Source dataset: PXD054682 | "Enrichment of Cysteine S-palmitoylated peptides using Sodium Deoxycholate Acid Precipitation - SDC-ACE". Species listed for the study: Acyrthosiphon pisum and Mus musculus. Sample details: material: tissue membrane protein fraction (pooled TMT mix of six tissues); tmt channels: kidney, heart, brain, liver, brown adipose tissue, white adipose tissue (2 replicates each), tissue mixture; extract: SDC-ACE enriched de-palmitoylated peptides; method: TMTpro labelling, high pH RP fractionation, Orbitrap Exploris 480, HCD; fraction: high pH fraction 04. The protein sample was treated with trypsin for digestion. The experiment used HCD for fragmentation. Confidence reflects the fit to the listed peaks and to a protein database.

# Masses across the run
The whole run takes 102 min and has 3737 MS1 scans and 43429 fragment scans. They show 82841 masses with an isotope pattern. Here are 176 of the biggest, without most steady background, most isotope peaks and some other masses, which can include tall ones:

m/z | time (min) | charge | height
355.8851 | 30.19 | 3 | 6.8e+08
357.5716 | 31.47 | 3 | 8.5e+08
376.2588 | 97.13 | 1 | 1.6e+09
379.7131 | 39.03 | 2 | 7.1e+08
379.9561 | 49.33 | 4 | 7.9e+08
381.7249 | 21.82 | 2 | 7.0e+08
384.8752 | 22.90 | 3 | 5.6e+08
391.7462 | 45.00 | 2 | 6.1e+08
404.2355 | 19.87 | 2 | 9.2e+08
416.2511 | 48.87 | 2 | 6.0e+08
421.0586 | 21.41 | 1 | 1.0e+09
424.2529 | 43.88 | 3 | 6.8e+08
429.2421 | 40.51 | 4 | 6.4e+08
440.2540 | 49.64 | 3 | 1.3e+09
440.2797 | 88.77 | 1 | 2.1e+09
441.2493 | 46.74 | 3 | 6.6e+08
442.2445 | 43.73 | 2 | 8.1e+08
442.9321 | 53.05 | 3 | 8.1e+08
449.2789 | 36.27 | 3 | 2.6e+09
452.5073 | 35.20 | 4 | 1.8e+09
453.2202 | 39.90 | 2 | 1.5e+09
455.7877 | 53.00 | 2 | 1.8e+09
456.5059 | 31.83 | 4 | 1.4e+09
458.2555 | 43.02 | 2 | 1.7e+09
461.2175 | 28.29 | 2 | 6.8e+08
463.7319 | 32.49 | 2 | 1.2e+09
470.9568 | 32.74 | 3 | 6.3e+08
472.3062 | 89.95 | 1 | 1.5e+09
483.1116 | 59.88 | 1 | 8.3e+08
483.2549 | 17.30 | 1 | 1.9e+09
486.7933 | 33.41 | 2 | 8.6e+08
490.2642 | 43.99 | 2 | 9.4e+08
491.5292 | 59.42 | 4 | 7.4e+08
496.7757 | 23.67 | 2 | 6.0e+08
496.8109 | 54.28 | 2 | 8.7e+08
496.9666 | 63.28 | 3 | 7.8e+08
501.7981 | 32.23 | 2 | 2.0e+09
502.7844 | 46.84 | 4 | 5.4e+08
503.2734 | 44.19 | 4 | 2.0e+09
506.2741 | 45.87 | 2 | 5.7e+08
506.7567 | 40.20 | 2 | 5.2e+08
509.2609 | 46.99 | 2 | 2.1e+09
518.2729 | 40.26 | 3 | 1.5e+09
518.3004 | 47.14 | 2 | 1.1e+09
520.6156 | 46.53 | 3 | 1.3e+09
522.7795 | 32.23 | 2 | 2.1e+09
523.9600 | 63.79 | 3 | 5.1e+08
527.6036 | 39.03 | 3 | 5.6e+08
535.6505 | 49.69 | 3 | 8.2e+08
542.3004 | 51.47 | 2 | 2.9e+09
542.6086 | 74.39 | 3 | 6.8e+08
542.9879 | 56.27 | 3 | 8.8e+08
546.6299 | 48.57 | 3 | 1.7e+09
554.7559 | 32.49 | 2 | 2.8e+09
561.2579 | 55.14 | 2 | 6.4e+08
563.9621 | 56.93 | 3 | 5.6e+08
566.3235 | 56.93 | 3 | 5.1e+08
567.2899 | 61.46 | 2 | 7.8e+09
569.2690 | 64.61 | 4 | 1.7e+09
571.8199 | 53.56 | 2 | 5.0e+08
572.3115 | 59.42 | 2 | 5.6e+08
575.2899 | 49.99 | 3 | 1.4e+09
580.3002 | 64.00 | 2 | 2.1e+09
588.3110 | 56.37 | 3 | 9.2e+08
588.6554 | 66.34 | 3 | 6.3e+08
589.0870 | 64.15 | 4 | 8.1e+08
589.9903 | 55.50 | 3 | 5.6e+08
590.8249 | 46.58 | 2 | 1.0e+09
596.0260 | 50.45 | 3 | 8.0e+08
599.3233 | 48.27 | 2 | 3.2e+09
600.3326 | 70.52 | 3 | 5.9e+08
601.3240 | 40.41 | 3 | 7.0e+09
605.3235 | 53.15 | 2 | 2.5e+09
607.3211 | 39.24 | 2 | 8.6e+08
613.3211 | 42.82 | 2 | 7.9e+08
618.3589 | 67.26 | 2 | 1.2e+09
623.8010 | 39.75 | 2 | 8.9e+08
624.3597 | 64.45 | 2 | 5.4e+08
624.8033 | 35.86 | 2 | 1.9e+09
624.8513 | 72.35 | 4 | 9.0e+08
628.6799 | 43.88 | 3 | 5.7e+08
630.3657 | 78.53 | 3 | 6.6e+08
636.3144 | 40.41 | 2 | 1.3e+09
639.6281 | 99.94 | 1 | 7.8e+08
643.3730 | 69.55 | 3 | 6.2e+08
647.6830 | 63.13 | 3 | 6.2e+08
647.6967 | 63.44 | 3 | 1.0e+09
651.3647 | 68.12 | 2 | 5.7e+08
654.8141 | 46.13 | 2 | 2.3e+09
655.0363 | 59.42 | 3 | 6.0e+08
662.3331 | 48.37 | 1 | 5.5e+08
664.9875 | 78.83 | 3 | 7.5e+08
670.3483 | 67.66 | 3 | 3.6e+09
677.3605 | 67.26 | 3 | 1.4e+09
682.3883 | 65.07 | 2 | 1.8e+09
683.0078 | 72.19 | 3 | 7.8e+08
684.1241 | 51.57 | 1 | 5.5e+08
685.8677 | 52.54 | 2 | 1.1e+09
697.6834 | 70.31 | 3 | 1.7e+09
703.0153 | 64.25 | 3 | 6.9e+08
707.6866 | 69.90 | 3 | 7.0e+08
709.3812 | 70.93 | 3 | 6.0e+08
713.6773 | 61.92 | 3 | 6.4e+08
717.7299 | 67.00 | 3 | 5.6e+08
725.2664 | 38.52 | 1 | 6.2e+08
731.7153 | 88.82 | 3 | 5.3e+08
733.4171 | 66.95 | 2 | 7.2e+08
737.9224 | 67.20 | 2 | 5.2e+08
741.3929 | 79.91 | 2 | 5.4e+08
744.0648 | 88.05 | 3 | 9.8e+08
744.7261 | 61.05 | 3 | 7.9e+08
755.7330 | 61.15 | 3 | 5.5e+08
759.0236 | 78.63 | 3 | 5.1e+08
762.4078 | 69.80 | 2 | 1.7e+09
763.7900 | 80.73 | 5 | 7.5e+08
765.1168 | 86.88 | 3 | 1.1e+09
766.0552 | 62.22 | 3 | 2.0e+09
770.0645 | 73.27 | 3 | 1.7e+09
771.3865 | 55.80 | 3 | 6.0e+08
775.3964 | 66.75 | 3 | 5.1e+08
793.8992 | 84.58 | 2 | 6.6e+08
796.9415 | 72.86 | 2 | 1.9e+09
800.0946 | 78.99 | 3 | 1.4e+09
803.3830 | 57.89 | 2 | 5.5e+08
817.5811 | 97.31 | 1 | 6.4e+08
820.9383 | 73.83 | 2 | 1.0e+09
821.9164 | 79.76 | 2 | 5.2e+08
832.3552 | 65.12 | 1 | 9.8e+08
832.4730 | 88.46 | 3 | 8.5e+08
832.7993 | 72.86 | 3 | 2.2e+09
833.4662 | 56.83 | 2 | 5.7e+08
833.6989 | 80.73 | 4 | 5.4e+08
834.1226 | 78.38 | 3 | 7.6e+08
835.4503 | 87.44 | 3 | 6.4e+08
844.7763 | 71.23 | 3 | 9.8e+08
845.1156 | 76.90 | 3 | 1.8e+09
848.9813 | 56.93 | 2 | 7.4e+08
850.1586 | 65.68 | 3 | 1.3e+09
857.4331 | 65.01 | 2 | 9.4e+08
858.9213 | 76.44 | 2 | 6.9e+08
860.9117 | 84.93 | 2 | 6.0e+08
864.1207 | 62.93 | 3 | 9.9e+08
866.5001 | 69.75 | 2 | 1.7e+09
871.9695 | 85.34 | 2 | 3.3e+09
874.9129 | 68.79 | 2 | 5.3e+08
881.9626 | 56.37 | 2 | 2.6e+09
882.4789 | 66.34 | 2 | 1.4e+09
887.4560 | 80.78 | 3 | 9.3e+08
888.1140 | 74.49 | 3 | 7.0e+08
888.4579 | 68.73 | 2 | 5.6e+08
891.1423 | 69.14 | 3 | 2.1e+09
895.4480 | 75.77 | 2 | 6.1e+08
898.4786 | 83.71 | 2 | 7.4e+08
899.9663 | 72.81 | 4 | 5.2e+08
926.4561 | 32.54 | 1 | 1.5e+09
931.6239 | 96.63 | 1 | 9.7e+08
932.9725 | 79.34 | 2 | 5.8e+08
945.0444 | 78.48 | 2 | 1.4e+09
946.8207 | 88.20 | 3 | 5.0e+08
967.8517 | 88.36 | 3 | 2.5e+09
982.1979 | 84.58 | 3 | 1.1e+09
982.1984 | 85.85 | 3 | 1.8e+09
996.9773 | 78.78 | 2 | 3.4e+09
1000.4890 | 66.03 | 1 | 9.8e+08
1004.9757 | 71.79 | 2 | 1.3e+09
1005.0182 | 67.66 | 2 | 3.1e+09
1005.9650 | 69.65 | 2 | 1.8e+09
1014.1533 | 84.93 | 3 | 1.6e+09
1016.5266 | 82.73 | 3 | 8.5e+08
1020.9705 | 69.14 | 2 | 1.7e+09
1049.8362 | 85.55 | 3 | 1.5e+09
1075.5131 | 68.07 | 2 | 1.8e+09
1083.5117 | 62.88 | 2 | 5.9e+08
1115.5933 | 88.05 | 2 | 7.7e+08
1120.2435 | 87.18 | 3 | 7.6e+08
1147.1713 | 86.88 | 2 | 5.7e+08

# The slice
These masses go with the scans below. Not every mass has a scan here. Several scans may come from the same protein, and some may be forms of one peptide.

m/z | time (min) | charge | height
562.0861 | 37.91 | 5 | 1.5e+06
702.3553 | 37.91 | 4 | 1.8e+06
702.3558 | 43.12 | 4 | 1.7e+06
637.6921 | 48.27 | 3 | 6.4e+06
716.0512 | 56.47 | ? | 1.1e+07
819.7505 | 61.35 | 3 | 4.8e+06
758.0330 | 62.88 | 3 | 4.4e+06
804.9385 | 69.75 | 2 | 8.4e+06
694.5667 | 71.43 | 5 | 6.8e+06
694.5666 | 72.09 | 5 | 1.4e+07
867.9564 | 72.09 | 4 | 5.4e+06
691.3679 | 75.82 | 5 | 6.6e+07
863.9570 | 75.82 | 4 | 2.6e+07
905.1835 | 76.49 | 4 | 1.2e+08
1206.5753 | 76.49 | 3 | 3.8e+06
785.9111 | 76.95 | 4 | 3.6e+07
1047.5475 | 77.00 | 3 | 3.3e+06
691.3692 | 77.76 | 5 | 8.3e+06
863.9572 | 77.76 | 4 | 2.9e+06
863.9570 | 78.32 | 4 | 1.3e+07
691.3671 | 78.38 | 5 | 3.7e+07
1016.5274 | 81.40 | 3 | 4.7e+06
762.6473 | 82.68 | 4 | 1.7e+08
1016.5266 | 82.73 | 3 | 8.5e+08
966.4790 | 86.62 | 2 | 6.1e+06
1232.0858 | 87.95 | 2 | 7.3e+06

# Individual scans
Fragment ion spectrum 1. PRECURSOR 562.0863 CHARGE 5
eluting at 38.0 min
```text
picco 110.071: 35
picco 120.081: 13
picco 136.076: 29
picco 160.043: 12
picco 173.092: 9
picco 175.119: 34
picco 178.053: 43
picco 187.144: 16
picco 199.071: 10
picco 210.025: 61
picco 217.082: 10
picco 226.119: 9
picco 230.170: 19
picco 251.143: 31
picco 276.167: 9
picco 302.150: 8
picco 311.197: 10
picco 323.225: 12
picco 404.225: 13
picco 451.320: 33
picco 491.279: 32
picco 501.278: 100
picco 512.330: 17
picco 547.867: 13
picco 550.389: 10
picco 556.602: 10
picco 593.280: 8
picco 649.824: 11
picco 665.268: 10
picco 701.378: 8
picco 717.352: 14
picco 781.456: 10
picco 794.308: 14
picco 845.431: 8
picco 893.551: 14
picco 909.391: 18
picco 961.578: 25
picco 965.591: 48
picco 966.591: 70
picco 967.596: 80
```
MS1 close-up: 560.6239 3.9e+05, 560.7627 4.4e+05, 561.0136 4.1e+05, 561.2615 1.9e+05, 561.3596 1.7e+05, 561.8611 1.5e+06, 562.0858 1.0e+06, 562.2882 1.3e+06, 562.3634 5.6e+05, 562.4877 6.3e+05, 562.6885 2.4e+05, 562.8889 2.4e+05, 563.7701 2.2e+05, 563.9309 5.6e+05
ID: IISSHGC(cam)K(tmtpro)VDNSSLTGESEPQTR [fairly high]
Protein: Sodium/potassium-transporting ATPase subunit alpha-2 (Atp1a2, Q6PIE5)
Annotated peaks: y4 501.278 | imm. H 110.071 | y1 175.119 | y4++ 251.143 | y6 717.352 | y3 404.225 | y2 276.167 | b13++ 845.431 | b10++ 701.378

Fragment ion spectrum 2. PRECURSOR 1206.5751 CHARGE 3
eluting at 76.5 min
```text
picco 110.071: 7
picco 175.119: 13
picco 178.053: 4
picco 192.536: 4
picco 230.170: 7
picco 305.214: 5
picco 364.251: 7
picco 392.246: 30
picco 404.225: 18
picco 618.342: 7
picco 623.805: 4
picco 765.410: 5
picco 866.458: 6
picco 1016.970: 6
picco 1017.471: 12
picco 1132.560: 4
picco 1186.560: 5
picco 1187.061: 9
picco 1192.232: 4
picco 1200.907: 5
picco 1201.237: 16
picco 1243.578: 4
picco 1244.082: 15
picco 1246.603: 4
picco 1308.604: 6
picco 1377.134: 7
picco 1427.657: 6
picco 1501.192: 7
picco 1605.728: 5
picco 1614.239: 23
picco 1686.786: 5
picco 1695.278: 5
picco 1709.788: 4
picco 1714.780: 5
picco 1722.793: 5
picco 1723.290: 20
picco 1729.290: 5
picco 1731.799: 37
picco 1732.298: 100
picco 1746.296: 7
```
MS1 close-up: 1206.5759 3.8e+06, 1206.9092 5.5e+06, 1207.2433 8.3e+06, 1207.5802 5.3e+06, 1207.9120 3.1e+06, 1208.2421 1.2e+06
ID: (tmtpro)-SPEFTHENPLETRNIC(cam)FFSTNC(cam)VEGTAR [fairly high]
Protein: Sodium/potassium-transporting ATPase subunit alpha-2 (Atp1a2, Q6PIE5)
Annotated peaks: b1 392.246 | y4 404.225 | precursor-NH3+++ M+1 1201.237 | y1 175.119 | y17++ M+1 1017.471 | y20++ M+1 1187.061 | imm. H 110.071 | b3 618.342 | a1 364.251 | y17++ 1016.970 | b5 866.458 | precursor-NH3+++ 1200.907 | cleaved tag 305.214 | b26++ 1686.786 | y20++ 1186.560 | b4 765.410 | b8++ 623.805 | y21++ 1243.578 | b8 1246.603 | b7 1132.560

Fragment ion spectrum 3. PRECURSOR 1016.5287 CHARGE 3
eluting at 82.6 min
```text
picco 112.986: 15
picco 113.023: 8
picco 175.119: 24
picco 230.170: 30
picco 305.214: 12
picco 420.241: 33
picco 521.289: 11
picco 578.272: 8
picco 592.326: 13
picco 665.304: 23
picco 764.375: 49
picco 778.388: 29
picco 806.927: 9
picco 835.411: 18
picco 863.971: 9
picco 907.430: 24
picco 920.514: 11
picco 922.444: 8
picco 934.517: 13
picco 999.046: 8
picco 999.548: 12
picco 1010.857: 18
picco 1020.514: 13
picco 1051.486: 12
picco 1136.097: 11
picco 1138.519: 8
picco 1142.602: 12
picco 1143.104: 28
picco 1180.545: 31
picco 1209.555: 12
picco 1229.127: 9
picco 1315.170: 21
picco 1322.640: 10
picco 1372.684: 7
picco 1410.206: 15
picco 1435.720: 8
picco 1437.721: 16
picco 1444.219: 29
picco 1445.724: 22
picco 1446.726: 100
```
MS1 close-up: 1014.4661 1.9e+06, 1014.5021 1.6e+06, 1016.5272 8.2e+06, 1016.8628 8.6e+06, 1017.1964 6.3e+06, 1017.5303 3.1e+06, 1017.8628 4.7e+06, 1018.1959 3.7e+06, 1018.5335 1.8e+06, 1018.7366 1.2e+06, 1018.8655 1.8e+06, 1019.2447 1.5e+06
ID: (tmtpro)-DTAGDASESALLK(tmtpro)C(cam)IELSC(cam)GSVR [high]
Protein: Sodium/potassium-transporting ATPase subunit alpha-2 (Atp1a2, Q6PIE5)
Annotated peaks: b5 764.375 | b1 420.241 | y10 1180.545 | y7 778.388 | y18++ M+1 1143.104 | y1 175.119 | y8 907.430 | y6 665.304 | precursor-NH3+++ 1010.857 | b6 835.411 | b3 592.326 | b13++ 934.517 | y9 1020.514 | cleaved tag 305.214 | b10 1209.555 | y15++ M+1 999.548 | b8 1051.486 | y18++ 1142.602 | b2 521.289 | b11 1322.640 | y11++ 806.927 | b7 922.444 | b9 1138.519 | b12 1435.720 | y5 578.272 | y15++ 999.046

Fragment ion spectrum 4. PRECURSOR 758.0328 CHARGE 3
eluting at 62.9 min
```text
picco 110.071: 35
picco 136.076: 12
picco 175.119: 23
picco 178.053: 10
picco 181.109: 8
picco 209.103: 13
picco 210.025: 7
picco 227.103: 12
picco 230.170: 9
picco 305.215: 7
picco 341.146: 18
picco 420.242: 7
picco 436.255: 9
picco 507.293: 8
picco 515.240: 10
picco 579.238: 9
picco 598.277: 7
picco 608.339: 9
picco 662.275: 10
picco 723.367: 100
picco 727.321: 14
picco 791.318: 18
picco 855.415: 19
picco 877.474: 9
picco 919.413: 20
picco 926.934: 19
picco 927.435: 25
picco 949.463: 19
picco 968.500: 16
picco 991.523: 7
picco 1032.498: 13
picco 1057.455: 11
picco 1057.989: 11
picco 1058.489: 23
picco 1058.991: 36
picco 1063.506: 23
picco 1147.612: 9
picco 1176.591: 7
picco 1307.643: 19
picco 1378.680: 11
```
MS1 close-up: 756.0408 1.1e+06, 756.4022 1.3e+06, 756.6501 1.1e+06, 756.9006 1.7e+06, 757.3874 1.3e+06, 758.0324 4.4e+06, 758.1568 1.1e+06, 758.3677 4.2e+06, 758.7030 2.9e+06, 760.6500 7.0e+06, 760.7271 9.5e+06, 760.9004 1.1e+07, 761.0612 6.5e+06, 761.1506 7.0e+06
ID: (tmtpro)-DWVAPRADC(cam)GC(cam)TYQLR [low]
Protein: F-box only protein 6 (Fbxo6, Q9QZN4), if the peptide is right
Annotated peaks: y15++ M+1 927.435 | y1 175.119 | y15++ 926.934 | imm. Y 136.076 | y8 1057.455 | cleaved tag 305.215 | b1 420.242

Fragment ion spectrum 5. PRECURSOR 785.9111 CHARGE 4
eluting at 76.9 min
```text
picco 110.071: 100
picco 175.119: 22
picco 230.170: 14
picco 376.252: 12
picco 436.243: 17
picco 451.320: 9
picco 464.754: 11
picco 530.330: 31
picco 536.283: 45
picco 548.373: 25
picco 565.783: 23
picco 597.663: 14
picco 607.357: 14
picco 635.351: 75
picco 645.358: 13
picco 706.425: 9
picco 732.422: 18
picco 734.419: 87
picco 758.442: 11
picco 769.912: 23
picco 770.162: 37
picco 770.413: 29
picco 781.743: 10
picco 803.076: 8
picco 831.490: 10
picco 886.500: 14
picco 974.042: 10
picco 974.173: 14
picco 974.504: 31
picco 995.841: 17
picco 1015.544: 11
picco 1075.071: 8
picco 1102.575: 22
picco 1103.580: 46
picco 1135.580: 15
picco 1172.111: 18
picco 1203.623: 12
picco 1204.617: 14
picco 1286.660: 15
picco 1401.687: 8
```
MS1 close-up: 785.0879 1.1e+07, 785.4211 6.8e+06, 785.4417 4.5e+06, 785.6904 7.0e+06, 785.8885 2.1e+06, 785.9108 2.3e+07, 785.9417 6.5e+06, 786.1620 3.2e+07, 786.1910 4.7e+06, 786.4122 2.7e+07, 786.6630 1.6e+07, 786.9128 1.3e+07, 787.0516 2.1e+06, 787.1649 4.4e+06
ID: (tmtpro)-AC(cam)VVHGSDLK(tmtpro)DM(ox)TSEQLDEILR [high]
Protein: Sodium/potassium-transporting ATPase subunit alpha-2 (Atp1a2, Q6PIE5)
Annotated peaks: imm. H 110.071 | b4 734.419 | b3 635.351 | y17-CH4SO++ 1103.580 | b2 536.283 | precursor-CH4SO++++ M+1 770.162 | y4 530.330 | precursor-CH4SO++++ M+2 770.413 | precursor-CH4SO++++ 769.912 | b8++ 565.783 | y1 175.119 | y9 1102.575 | b5++ 436.243 | y11-CH4SO 1286.660 | y17++ 1135.580 | y10 M+1 1204.617 | y7 886.500 | b11+++ 597.663 | a3 607.357 | y5 645.358 | b1 376.252 | y10 1203.623 | y6 758.442 | b6++ 464.754 | a4 706.425 | y12-CH4SO 1401.687 | y18+++ 803.076

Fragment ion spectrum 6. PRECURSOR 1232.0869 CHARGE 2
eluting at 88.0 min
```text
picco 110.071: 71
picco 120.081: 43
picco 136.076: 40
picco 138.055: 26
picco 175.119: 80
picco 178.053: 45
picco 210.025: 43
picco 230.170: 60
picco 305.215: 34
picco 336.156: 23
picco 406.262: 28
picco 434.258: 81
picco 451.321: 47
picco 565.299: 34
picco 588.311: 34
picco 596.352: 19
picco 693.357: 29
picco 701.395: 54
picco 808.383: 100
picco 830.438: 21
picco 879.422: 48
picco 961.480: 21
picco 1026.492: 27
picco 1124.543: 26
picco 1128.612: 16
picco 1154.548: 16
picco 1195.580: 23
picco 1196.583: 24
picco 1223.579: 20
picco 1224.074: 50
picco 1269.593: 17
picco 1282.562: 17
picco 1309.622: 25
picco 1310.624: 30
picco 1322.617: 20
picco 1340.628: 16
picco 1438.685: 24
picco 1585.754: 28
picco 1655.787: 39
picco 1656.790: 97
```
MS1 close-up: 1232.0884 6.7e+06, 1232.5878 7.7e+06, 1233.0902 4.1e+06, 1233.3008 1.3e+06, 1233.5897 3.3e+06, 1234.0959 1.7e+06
ID: (tmtpro)-EMQDAFQNAYMELGGLGER [high]
Protein: Sodium/potassium-transporting ATPase subunit alpha-2 (Atp1a2, Q6PIE5)
Annotated peaks: b4 808.383 | b1 434.258 | y1 175.119 | y7 701.395 | precursor-NH3++ M+1 1224.074 | b5 879.422 | imm. F 120.081 | imm. Y 136.076 | y15 1655.787 | y6 588.311 | cleaved tag 305.215 | b2 565.299 | y12 M+1 1310.624 | b3 693.357 | a1 406.262 | b6 1026.492 | y10 1124.543 | y12 1309.622 | y11 M+1 1196.583 | y11 1195.580 | y9 961.480 | y8 830.438 | precursor-NH3++ 1223.579 | b7 1154.548

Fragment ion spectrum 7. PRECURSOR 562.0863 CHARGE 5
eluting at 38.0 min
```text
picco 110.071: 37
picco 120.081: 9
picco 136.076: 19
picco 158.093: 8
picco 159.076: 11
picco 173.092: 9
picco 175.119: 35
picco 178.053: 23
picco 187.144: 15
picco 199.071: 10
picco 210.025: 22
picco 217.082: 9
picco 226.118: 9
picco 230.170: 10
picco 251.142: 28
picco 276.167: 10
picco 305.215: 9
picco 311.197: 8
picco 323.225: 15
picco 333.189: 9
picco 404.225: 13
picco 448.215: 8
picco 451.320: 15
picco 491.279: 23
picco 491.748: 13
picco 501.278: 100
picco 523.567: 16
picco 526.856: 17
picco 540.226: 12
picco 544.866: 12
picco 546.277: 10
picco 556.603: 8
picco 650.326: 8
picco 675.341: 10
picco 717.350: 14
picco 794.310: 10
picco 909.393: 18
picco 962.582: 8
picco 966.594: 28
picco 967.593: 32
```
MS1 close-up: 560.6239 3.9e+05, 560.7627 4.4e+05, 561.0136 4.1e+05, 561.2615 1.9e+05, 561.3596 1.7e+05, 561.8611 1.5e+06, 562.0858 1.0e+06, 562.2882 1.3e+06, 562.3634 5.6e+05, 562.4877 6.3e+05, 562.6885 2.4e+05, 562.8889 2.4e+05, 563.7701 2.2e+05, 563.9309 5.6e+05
The same precursor as scan 1 and at about the same time. Shared peaks include that scan's y1, y2, y3, y4, y4++ and y6.
ID: IISSHGC(cam)K(tmtpro)VDNSSLTGESEPQTR [low]
Protein: Sodium/potassium-transporting ATPase subunit alpha-2 (Atp1a2, Q6PIE5), if the peptide is right
Annotated peaks: y4 501.278 | imm. H 110.071 | y1 175.119 | y4++ 251.142 | y6 717.350 | y3 404.225 | y2 276.167 | cleaved tag 305.215 | y1-NH3 158.093

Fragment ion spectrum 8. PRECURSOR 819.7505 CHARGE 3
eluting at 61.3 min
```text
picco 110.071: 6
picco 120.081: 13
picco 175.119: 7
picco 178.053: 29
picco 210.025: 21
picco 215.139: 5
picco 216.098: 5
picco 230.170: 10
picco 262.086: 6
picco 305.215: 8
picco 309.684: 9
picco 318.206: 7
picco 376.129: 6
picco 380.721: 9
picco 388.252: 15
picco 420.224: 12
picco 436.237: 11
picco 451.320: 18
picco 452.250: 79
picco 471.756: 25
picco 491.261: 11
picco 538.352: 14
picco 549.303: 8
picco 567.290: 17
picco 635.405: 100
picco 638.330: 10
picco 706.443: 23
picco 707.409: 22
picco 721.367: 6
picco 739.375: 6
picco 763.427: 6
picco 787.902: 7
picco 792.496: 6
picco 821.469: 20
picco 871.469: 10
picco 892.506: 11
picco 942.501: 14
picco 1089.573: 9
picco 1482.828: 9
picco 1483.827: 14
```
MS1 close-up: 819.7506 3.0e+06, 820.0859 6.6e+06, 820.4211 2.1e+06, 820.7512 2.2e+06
ID: (tmtpro)-M(ox)PPPQAFTC(cam)NTADAPSK(tmtpro) [high]
Protein: Mitochondrial Rho GTPase 1 (Rhot1, Q8BG51)
Annotated peaks: y3 635.405 | b1 452.250 | y4 706.443 | y5 821.469 | y1 451.320 | y2 538.352 | b6 942.501 | imm. F 120.081 | PPPQ internal 420.224 | y6 892.506 | PPPQA internal 491.261 | b5 871.469 | PPPQAF internal 638.330 | b7 1089.573 | cleaved tag 305.215 | b2 549.303 | y3++ 318.206 | TC(cam)N internal 376.129 | TC(cam) internal 262.086 | NT internal 216.098

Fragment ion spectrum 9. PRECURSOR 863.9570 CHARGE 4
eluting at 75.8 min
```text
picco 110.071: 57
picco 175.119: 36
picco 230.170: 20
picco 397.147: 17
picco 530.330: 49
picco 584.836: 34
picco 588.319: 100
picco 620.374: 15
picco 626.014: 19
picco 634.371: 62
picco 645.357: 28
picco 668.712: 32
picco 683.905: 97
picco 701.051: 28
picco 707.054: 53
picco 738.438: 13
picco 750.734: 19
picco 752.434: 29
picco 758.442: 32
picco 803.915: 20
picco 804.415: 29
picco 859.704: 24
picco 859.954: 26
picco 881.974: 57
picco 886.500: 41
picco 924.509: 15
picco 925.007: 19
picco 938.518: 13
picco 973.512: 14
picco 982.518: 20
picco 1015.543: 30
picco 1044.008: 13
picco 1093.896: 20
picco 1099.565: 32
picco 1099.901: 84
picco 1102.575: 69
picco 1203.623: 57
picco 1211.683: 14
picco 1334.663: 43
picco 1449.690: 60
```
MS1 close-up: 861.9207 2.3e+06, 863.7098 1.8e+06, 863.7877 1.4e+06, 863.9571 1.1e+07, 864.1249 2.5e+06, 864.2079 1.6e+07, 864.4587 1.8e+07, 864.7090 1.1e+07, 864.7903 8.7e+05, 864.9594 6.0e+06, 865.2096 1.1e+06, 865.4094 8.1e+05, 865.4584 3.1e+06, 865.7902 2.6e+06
Compared with scan 5, this peptide measures about 312.18 Da heavier. Recurring here: scan 5's y1, y4, y5, y6, y7, y9 and y10.
ID: EAK(tmtpro)AC(cam)VVHGSDLK(tmtpro)DMTSEQLDEILR [fairly high]
Protein: Sodium/potassium-transporting ATPase subunit alpha-2 (Atp1a2, Q6PIE5)
Annotated peaks: y9 1102.575 | y12 1449.690 | imm. H 110.071 | y10 1203.623 | b14+++ 707.054 | y4 530.330 | y11 1334.663 | y7 886.500 | y1 175.119 | y6 758.442 | b13+++ 668.712 | y8 1015.543 | y5 645.357 | precursor-NH3++++ M+1 859.954 | precursor-NH3++++ 859.704 | b15+++ 750.734 | HGSD internal 397.147

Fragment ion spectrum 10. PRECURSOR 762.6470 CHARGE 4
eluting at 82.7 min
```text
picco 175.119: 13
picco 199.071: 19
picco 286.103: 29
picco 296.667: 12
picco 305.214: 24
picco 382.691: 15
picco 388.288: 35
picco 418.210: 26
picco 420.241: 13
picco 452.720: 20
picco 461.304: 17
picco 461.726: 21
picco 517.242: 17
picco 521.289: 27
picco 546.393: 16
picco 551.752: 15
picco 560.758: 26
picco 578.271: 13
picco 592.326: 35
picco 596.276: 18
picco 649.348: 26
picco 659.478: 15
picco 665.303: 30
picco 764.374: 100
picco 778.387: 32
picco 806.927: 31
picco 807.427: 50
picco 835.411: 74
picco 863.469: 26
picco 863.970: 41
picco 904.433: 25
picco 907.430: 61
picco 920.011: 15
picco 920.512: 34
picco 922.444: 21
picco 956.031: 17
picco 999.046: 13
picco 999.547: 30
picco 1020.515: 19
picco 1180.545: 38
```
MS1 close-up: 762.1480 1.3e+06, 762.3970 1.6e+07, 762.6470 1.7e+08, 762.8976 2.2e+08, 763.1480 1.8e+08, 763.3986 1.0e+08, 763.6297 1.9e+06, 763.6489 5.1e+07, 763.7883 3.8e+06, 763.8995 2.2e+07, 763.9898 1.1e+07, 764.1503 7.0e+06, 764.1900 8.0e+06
Same neutral mass as scan 3, at another charge and at about the same time. Recurring here: scan 3's y5, y6, y7, y8, y9, y10, y11++ and y15++.
ID: (tmtpro)-DTAGDASESALLK(tmtpro)C(cam)IELSC(cam)GSVR [high]
Protein: Sodium/potassium-transporting ATPase subunit alpha-2 (Atp1a2, Q6PIE5)
Annotated peaks: b5 764.374 | b6 835.411 | y8 907.430 | y11++ M+1 807.427 | y12++ M+1 863.970 | y10 1180.545 | b3 592.326 | y7 778.387 | y11++ 806.927 | y6 665.303 | b2 521.289 | y12++ 863.469 | b4 649.348 | b7-H2O 904.433 | cleaved tag 305.214 | b7 922.444 | y9 1020.515 | LK(tmtpro) internal 546.393 | y13++ 920.011 | LLK(tmtpro) internal 659.478 | y5 578.271 | y1 175.119 | b1 420.241 | y15++ 999.046

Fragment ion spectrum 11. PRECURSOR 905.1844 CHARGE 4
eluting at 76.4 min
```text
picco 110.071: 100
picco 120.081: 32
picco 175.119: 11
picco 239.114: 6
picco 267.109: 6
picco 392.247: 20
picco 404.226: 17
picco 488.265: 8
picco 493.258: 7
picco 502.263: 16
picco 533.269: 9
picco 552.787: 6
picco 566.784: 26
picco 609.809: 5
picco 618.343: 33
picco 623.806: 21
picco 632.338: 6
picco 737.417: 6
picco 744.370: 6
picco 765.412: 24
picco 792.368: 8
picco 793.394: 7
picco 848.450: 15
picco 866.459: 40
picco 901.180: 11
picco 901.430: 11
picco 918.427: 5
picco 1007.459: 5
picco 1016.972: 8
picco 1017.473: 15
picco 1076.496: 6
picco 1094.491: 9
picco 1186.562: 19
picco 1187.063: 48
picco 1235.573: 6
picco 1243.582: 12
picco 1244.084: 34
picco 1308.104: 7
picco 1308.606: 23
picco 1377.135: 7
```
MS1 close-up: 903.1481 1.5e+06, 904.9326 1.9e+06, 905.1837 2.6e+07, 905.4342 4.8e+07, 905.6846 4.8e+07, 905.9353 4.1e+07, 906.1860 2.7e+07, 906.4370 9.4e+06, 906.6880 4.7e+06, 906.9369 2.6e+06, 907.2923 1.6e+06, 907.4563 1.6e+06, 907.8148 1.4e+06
Same neutral mass as scan 2, at another charge and at about the same time. The peaks in common include that scan's b4, b5, b8++, y1, y4, y17++, y20++ and y21++.
ID: (tmtpro)-SPEFTHENPLETRNIC(cam)FFSTNC(cam)VEGTAR [high]
Protein: Sodium/potassium-transporting ATPase subunit alpha-2 (Atp1a2, Q6PIE5)
Annotated peaks: imm. H 110.071 | y20++ M+1 1187.063 | b5 866.459 | y21++ M+1 1244.084 | b3 618.343 | imm. F 120.081 | b7++ 566.784 | b4 765.412 | b8++ 623.806 | b1 392.247 | y20++ 1186.562 | y4 404.226 | b6++ 502.263 | y17++ M+1 1017.473 | b5-H2O 848.450 | y21++ 1243.582 | y1 175.119 | y5 533.269 | y10 1094.491 | y17++ 1016.972 | y7 792.368 | b6-H2O++ 493.258 | y22++ 1308.104 | b11++ 793.394 | y6 632.338 | a4 737.417 | TH internal 239.114 | HE internal 267.109 | y9 1007.459

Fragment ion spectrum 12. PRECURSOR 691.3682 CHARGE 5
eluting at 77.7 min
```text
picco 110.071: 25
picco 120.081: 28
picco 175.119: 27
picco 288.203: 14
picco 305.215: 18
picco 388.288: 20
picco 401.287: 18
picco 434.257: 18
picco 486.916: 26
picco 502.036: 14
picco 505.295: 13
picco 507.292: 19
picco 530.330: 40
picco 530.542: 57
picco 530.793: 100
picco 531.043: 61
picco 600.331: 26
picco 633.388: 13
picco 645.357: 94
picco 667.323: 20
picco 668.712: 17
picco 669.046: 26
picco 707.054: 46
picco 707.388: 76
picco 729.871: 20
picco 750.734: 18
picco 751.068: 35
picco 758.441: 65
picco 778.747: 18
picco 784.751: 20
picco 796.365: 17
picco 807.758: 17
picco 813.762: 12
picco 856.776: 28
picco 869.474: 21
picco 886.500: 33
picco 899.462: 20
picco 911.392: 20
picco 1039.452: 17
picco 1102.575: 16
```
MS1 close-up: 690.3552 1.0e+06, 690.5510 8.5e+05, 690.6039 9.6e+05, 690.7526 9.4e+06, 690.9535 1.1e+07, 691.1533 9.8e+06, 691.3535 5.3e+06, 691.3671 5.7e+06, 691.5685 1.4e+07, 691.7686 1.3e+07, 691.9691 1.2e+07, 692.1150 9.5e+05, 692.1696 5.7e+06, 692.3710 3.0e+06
The same neutral mass as scan 9, at another charge, but 2 min later. Shared peaks include that scan's b14+++, b15+++, y1, y4, y5, y6, y7 and y9.
ID: EAK(tmtpro)AC(cam)VVHGSDLK(tmtpro)DMTSEQLDEILR [high]
Protein: Sodium/potassium-transporting ATPase subunit alpha-2 (Atp1a2, Q6PIE5)
Annotated peaks: y5 645.357 | b14+++ M+1 707.388 | y6 758.441 | b14+++ 707.054 | y4 530.330 | b15+++ M+1 751.068 | y7 886.500 | y1 175.119 | b11+++ 486.916 | b8++ 600.331 | b13+++ M+1 669.046 | imm. H 110.071 | y7-NH3 869.474 | b11++ 729.871 | cleaved tag 305.215 | y3 401.287 | b15+++ 750.734 | b13+++ 668.712 | y9 1102.575 | y2 288.203 | b3 633.388

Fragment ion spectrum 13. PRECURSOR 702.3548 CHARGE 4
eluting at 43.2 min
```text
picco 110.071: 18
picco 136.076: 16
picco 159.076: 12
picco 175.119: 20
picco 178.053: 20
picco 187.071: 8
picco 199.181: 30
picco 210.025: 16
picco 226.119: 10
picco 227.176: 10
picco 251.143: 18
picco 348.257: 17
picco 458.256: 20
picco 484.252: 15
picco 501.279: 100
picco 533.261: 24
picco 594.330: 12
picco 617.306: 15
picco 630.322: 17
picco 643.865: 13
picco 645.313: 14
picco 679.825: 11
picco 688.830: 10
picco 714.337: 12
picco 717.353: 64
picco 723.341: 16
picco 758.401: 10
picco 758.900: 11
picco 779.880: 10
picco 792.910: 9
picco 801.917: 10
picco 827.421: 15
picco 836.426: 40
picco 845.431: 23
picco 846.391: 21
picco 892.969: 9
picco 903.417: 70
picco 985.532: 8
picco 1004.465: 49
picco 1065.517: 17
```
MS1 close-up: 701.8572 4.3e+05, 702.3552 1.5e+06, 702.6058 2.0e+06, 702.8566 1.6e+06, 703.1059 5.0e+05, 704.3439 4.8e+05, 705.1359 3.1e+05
The same neutral mass as scan 1, in a different charge state, but 5 min later. Recurring here: that scan's b13++, y1, y4, y4++ and y6.
ID: IISSHGC(cam)K(tmtpro)VDNSSLTGESEPQTR [high]
Protein: Sodium/potassium-transporting ATPase subunit alpha-2 (Atp1a2, Q6PIE5)
Annotated peaks: y4 501.279 | y8 903.417 | y6 717.353 | y9 1004.465 | b13-H2O++ 836.426 | a2 199.181 | b13++ 845.431 | y7 846.391 | y1 175.119 | imm. H 110.071 | y4++ 251.143 | y5 630.322 | y4-NH3 484.252 | b9++ 643.865 | TG internal 159.076 | b8++ 594.330 | b11++ M+1 758.900 | b2 227.176 | b11++ 758.401 | PQ internal 226.119 | b12++ 801.917 | b14-H2O++ 892.969 | b12-H2O++ 792.910 | GE internal 187.071

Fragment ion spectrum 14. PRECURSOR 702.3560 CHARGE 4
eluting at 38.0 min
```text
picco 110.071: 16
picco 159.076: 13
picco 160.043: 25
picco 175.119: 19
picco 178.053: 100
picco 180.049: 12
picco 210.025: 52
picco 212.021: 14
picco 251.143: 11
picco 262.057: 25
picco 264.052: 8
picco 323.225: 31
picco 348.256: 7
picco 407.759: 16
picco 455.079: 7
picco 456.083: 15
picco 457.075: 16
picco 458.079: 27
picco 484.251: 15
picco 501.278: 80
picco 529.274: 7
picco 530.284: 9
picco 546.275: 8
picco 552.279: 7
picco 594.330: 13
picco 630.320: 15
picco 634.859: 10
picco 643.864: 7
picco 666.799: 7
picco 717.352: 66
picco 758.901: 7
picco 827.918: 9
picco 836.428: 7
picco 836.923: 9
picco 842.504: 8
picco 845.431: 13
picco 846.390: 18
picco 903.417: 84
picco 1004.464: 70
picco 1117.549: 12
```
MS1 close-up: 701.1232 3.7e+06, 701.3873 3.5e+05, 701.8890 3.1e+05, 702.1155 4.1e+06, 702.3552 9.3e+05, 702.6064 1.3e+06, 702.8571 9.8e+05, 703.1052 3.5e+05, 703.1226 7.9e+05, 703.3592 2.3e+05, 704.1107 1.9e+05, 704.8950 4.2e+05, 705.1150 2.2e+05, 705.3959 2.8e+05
The same neutral mass as scan 1, in a different charge state and at about the same time. Recurring here: that scan's b13++, y1, y4, y4++ and y6.
ID: IISSHGC(cam)K(tmtpro)VDNSSLTGESEPQTR [fairly high]
Protein: Sodium/potassium-transporting ATPase subunit alpha-2 (Atp1a2, Q6PIE5)
Annotated peaks: y8 903.417 | y4 501.278 | y9 1004.464 | y6 717.352 | y1 175.119 | y7 846.390 | imm. H 110.071 | y5 630.320 | y4-NH3 484.251 | b8++ 594.330 | b13++ 845.431 | TG internal 159.076 | y10 1117.549 | y4++ 251.143 | b9-H2O++ 634.859 | b13-NH3++ 836.923 | b13-H2O++ 836.428 | b9++ 643.864

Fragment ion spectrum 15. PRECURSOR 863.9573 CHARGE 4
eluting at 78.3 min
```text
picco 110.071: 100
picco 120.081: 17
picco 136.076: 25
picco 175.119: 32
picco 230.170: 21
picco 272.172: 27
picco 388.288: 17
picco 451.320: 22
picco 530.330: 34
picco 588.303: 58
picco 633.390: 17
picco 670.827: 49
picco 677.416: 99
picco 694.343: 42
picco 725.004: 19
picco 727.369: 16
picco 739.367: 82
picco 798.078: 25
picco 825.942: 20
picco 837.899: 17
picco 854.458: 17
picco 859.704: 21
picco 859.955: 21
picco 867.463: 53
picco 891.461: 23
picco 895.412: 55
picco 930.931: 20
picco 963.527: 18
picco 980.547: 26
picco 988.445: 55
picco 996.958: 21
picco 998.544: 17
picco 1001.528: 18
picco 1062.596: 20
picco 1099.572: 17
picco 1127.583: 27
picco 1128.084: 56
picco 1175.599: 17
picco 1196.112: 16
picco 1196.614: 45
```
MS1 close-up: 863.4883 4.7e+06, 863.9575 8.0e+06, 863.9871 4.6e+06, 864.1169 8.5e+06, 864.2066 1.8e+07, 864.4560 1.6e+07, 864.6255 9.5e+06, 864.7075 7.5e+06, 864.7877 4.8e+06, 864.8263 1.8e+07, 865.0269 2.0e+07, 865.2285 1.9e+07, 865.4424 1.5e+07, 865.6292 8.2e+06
Same neutral mass as scan 12, in a different charge state. Recurring here: scan 12's b3, y1 and y4.
ID: EAK(tmtpro)AC(cam)VVHGSDLK(tmtpro)DMTSEQLDEILR [fairly high]
Protein: Sodium/potassium-transporting ATPase subunit alpha-2 (Atp1a2, Q6PIE5)
Annotated peaks: imm. H 110.071 | y17++ M+1 1128.084 | y18++ M+1 1196.614 | y4 530.330 | y1 175.119 | y17++ 1127.583 | precursor-NH3++++ M+1 859.955 | precursor-NH3++++ 859.704 | b7 1062.596 | b6 963.527 | b3 633.390 | y18++ 1196.112

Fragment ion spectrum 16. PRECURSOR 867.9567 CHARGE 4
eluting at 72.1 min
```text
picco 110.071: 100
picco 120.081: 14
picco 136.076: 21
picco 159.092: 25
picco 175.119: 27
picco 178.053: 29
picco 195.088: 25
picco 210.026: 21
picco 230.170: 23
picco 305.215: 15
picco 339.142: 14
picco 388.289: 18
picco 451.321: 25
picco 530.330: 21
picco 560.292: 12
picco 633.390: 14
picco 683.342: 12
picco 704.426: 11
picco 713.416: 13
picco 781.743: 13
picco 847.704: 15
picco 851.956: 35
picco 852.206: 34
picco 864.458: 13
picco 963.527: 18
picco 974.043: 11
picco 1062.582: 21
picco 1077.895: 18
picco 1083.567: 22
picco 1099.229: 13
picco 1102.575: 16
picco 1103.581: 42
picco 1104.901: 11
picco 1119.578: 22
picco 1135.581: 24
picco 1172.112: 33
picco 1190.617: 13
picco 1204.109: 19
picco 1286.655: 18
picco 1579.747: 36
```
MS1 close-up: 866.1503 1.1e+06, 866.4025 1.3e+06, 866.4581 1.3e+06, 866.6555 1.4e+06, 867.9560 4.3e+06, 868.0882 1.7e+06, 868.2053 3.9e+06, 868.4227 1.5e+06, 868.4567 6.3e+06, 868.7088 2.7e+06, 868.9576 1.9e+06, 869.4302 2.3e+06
Against scan 12, this peptide measures about 15.99 Da heavier. Recurring here: scan 12's b3, y1, y4 and y9.
ID: EAK(tmtpro)AC(cam)VVHGSDLK(tmtpro)DM(ox)TSEQLDEILR [fairly high]
Protein: Sodium/potassium-transporting ATPase subunit alpha-2 (Atp1a2, Q6PIE5)
Annotated peaks: imm. H 110.071 | y17-CH4SO++ 1103.581 | precursor-CH4SO++++ 851.956 | precursor-CH4SO++++ M+1 852.206 | y18-CH4SO++ 1172.112 | y1 175.119 | y17++ 1135.581 | y4 530.330 | y18++ 1204.109 | y11-CH4SO 1286.655 | b6 963.527 | y9 1102.575 | cleaved tag 305.215 | b3 633.390 | b5 864.458 | b4 704.426

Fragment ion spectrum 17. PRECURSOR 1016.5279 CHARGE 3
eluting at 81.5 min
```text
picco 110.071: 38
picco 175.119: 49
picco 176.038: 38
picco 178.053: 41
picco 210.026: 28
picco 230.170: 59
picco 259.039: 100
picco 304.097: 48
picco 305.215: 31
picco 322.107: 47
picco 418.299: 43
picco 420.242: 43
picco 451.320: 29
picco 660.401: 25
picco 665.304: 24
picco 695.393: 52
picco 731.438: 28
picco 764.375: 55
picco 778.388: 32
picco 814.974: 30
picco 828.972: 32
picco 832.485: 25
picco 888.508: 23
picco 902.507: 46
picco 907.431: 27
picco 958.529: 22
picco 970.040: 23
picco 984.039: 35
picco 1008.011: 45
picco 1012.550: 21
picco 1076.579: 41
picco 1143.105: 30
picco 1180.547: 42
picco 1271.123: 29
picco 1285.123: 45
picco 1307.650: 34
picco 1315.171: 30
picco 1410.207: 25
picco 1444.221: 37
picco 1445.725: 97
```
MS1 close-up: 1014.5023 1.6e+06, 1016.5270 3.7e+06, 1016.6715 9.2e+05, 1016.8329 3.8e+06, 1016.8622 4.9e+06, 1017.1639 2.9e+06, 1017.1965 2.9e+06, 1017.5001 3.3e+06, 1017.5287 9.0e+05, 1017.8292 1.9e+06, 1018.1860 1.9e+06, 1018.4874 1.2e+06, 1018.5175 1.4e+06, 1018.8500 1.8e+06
The same precursor as scan 3. Recurring here: that scan's b1, b5, y1, y6, y7, y8 and y10.
ID: (tmtpro)-DTAGDASESALLK(tmtpro)C(cam)IELSC(cam)GSVR [fairly high]
Protein: Sodium/potassium-transporting ATPase subunit alpha-2 (Atp1a2, Q6PIE5)
Annotated peaks: b5 764.375 | y1 175.119 | b1 420.242 | y10 1180.547 | y7 778.388 | cleaved tag 305.215 | y8 907.431 | y6 665.304

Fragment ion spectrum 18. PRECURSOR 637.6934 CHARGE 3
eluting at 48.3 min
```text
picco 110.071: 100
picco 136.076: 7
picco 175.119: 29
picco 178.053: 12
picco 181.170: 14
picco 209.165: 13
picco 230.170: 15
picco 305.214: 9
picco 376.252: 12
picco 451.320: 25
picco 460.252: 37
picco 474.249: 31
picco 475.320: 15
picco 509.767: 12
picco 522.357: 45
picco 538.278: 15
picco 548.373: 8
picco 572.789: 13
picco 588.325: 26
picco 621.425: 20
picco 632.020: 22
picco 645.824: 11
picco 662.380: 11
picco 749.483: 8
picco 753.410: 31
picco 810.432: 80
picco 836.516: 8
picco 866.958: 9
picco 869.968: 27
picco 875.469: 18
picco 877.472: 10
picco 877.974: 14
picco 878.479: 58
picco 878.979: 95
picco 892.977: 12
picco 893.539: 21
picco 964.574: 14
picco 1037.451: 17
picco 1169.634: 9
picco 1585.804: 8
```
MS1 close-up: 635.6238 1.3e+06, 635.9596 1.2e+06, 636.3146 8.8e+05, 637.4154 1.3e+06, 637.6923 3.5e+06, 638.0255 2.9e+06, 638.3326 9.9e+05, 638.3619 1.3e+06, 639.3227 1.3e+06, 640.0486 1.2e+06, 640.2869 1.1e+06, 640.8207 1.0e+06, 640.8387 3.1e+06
ID: (tmtpro)-AVYDGHAGSQVAK(tmtpro) [high]
Protein: Protein phosphatase 1A (Ppm1a, P49443)
Annotated peaks: imm. H 110.071 | b5 810.432 | y2 522.357 | b6++ 474.249 | b4 753.410 | y1 451.320 | precursor-NH3+++ 632.020 | y6 893.539 | y3 621.425 | b2 475.320 | b8++ 538.278 | y7 964.574 | b9-H2O++ 572.789 | b1 376.252 | b7++ 509.767 | b10++ 645.824 | cleaved tag 305.214 | y4 749.483 | y5 836.516 | imm. Y 136.076

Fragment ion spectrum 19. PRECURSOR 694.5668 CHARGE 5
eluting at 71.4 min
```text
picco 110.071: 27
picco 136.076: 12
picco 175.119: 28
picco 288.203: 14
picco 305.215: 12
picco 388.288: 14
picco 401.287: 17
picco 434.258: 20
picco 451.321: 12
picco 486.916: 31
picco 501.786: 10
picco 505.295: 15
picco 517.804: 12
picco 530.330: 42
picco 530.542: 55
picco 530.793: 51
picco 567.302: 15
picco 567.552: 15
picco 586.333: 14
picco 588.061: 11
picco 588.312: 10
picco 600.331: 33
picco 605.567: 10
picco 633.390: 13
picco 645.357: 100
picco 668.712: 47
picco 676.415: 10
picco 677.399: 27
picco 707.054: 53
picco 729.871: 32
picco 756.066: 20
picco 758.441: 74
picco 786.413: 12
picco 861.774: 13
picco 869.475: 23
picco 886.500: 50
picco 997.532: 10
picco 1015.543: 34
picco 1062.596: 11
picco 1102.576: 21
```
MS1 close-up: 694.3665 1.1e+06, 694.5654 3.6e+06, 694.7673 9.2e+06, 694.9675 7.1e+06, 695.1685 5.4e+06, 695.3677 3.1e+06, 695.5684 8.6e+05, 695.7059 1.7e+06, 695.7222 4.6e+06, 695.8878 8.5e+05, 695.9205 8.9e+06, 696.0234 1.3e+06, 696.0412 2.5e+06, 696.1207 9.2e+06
Same neutral mass as scan 16, at another charge. Shared peaks include that scan's b3, y1, y4 and y9.
ID: EAK(tmtpro)AC(cam)VVHGSDLK(tmtpro)DM(ox)TSEQLDEILR [high]
Protein: Sodium/potassium-transporting ATPase subunit alpha-2 (Atp1a2, Q6PIE5)
Annotated peaks: y5 645.357 | y6 758.441 | b14+++ 707.054 | y7 886.500 | b13+++ 668.712 | y4 530.330 | y8 1015.543 | b8++ 600.331 | b11++ 729.871 | b11+++ 486.916 | y1 175.119 | imm. H 110.071 | y7-NH3 869.475 | y9 1102.576 | b15+++ 756.066 | y3 401.287 | y2 288.203 | b18+++ 861.774 | b3 633.390 | cleaved tag 305.215 | b12++ 786.413 | b7 1062.596 | y8-H2O 997.532

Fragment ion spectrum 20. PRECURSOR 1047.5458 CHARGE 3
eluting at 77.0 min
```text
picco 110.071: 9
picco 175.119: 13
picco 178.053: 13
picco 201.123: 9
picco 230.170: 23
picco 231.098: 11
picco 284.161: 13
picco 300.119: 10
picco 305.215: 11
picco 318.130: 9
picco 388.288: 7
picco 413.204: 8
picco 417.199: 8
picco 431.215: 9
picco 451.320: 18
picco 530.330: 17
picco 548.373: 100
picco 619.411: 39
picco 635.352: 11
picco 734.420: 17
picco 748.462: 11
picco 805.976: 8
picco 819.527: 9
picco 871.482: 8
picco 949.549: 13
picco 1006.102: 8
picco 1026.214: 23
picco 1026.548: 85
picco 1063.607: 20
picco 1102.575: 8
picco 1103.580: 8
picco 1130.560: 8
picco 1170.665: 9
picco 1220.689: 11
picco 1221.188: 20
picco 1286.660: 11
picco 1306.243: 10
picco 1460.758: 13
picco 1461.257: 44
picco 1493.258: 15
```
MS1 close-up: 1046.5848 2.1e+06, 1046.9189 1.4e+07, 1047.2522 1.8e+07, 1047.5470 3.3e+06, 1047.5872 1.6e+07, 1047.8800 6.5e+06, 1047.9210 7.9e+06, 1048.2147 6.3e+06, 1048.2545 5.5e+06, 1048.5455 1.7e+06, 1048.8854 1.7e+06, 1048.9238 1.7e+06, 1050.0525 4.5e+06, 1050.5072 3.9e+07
The same neutral mass as scan 5, at another charge and at about the same time. Shared peaks include scan 5's b3, b4, y1, y4 and y9.
ID: (tmtpro)-AC(cam)VVHGSDLK(tmtpro)DM(ox)TSEQLDEILR [fairly high]
Protein: Sodium/potassium-transporting ATPase subunit alpha-2 (Atp1a2, Q6PIE5)
Annotated peaks: precursor-CH4SO+++ 1026.214 | b4 734.420 | y4 530.330 | y1 175.119 | cleaved tag 305.215 | y11-CH4SO 1286.660 | b3 635.352 | imm. H 110.071 | b5 871.482 | b8 1130.560 | y9 M+1 1103.580 | y9 1102.575

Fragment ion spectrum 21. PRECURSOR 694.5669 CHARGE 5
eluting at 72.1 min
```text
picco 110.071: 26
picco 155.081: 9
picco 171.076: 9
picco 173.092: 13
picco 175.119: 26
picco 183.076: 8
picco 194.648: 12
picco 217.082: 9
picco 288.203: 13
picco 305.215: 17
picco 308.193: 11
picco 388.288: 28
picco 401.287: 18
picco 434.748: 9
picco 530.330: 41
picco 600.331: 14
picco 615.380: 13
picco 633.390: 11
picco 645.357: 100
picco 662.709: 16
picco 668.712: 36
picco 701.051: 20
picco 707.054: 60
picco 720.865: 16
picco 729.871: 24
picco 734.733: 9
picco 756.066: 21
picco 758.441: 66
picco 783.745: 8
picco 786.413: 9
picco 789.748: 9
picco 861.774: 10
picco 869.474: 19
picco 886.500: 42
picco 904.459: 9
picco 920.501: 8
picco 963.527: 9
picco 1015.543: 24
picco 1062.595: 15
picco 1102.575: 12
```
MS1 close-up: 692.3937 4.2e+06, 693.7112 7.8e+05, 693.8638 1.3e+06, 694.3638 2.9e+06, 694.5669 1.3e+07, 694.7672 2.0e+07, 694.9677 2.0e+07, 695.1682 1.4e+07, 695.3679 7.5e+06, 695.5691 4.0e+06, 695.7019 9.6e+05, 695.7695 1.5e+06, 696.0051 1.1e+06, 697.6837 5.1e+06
Same neutral mass as scan 16, at another charge and at about the same time. Recurring here: scan 16's b3, b6, y1, y4 and y9.
ID: EAK(tmtpro)AC(cam)VVHGSDLK(tmtpro)DM(ox)TSEQLDEILR [high]
Protein: Sodium/potassium-transporting ATPase subunit alpha-2 (Atp1a2, Q6PIE5)
Annotated peaks: y5 645.357 | y6 758.441 | b14+++ 707.054 | y7 886.500 | y4 530.330 | b13+++ 668.712 | y1 175.119 | imm. H 110.071 | y8 1015.543 | b11++ 729.871 | b15+++ 756.066 | y7-NH3 869.474 | y3 401.287 | cleaved tag 305.215 | b11-H2O++ 720.865 | b7 1062.595 | b8++ 600.331 | a2 173.092 | y2 288.203 | b3-H2O 615.380 | y9 1102.575 | b3-H2O++ 308.193 | b3 633.390 | b18+++ 861.774 | b6 963.527 | SE internal 217.082 | y7-H2O++ 434.748 | b12++ 786.413 | b16+++ 789.748 | b19+++ 904.459 | b2-H2O 183.076

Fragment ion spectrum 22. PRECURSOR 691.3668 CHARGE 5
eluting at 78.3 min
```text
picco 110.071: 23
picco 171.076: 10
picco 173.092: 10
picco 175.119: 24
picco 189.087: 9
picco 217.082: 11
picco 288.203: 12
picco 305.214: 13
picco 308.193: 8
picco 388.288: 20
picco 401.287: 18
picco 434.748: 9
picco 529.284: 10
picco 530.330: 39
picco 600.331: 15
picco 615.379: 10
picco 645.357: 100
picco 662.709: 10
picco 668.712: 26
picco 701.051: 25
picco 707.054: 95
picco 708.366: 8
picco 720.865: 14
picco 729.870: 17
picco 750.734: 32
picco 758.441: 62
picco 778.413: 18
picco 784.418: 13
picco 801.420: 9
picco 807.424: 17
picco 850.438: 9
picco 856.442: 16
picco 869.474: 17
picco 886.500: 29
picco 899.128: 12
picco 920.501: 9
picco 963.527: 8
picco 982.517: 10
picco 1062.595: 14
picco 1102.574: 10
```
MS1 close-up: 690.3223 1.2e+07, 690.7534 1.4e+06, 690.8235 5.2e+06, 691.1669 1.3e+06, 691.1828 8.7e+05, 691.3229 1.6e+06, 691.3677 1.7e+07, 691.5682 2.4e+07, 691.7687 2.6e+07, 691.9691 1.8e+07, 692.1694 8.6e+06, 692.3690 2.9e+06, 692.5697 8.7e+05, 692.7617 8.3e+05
Same neutral mass as scan 9, at another charge, but 2 min later. Shared peaks include that scan's b14+++, b15+++, y1, y4, y5, y6, y7 and y9.
ID: EAK(tmtpro)AC(cam)VVHGSDLK(tmtpro)DMTSEQLDEILR [high]
Protein: Sodium/potassium-transporting ATPase subunit alpha-2 (Atp1a2, Q6PIE5)
Annotated peaks: y5 645.357 | b14+++ 707.054 | y6 758.441 | y4 530.330 | b15+++ 750.734 | y7 886.500 | b13+++ 668.712 | y1 175.119 | imm. H 110.071 | y3 401.287 | b11++ 729.870 | y7-NH3 869.474 | b18+++ 856.442 | b8++ 600.331 | b11-H2O++ 720.865 | b7 1062.595 | b16+++ 784.418 | cleaved tag 305.214 | y2 288.203 | b19+++ 899.128 | SE internal 217.082 | y9 1102.574 | b3-H2O 615.379 | TS-H2O internal 171.076 | a2 173.092 | TS internal 189.087 | y7-H2O++ 434.748 | b3-H2O++ 308.193 | b6 963.527

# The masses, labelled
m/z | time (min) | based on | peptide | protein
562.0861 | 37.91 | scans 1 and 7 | IISSHGC(cam)K(tmtpro)VDNSSLTGESEPQTR | Atp1a2
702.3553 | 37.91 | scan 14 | IISSHGC(cam)K(tmtpro)VDNSSLTGESEPQTR | Atp1a2
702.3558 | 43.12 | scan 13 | IISSHGC(cam)K(tmtpro)VDNSSLTGESEPQTR | Atp1a2
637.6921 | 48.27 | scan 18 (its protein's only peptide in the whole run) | (tmtpro)-AVYDGHAGSQVAK(tmtpro) | Ppm1a (rests on one peptide)
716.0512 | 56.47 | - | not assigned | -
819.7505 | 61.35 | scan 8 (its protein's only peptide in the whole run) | (tmtpro)-M(ox)PPPQAFTC(cam)NTADAPSK(tmtpro) | Rhot1 (rests on one peptide)
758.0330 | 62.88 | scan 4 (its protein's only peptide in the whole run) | (tmtpro)-DWVAPRADC(cam)GC(cam)TYQLR (uncertain) | Fbxo6, if the peptide is right (rests on one peptide)
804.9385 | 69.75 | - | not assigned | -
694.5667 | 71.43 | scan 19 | EAK(tmtpro)AC(cam)VVHGSDLK(tmtpro)DM(ox)TSEQLDEILR | Atp1a2
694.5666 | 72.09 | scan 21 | EAK(tmtpro)AC(cam)VVHGSDLK(tmtpro)DM(ox)TSEQLDEILR | Atp1a2
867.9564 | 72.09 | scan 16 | EAK(tmtpro)AC(cam)VVHGSDLK(tmtpro)DM(ox)TSEQLDEILR | Atp1a2
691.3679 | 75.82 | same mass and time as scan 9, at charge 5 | EAK(tmtpro)AC(cam)VVHGSDLK(tmtpro)DMTSEQLDEILR | Atp1a2
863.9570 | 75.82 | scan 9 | EAK(tmtpro)AC(cam)VVHGSDLK(tmtpro)DMTSEQLDEILR | Atp1a2
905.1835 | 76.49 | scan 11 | (tmtpro)-SPEFTHENPLETRNIC(cam)FFSTNC(cam)VEGTAR | Atp1a2
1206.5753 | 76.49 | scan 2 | (tmtpro)-SPEFTHENPLETRNIC(cam)FFSTNC(cam)VEGTAR | Atp1a2
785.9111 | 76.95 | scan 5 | (tmtpro)-AC(cam)VVHGSDLK(tmtpro)DM(ox)TSEQLDEILR | Atp1a2
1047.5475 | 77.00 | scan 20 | (tmtpro)-AC(cam)VVHGSDLK(tmtpro)DM(ox)TSEQLDEILR | Atp1a2
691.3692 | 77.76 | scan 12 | EAK(tmtpro)AC(cam)VVHGSDLK(tmtpro)DMTSEQLDEILR | Atp1a2
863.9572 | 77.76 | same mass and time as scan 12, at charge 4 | EAK(tmtpro)AC(cam)VVHGSDLK(tmtpro)DMTSEQLDEILR | Atp1a2
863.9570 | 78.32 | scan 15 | EAK(tmtpro)AC(cam)VVHGSDLK(tmtpro)DMTSEQLDEILR | Atp1a2
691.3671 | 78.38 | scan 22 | EAK(tmtpro)AC(cam)VVHGSDLK(tmtpro)DMTSEQLDEILR | Atp1a2
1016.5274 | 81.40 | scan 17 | (tmtpro)-DTAGDASESALLK(tmtpro)C(cam)IELSC(cam)GSVR | Atp1a2
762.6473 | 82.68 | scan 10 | (tmtpro)-DTAGDASESALLK(tmtpro)C(cam)IELSC(cam)GSVR | Atp1a2
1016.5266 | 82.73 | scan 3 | (tmtpro)-DTAGDASESALLK(tmtpro)C(cam)IELSC(cam)GSVR | Atp1a2
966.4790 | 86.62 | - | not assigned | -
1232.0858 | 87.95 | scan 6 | (tmtpro)-EMQDAFQNAYMELGGLGER | Atp1a2

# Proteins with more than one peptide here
- Scans 1, 2, 3, 5, 6, 9, 10, 11, 12, 13, 14, 15, 16, 17, 19, 20, 21 and 22: 6 peptides of Sodium/potassium-transporting ATPase subunit alpha-2 (Atp1a2, Q6PIE5). These scans cover residues 203-253, 444-466, 530-548 and 656-680 of its 1020 residues. Scan 7 may belong here too.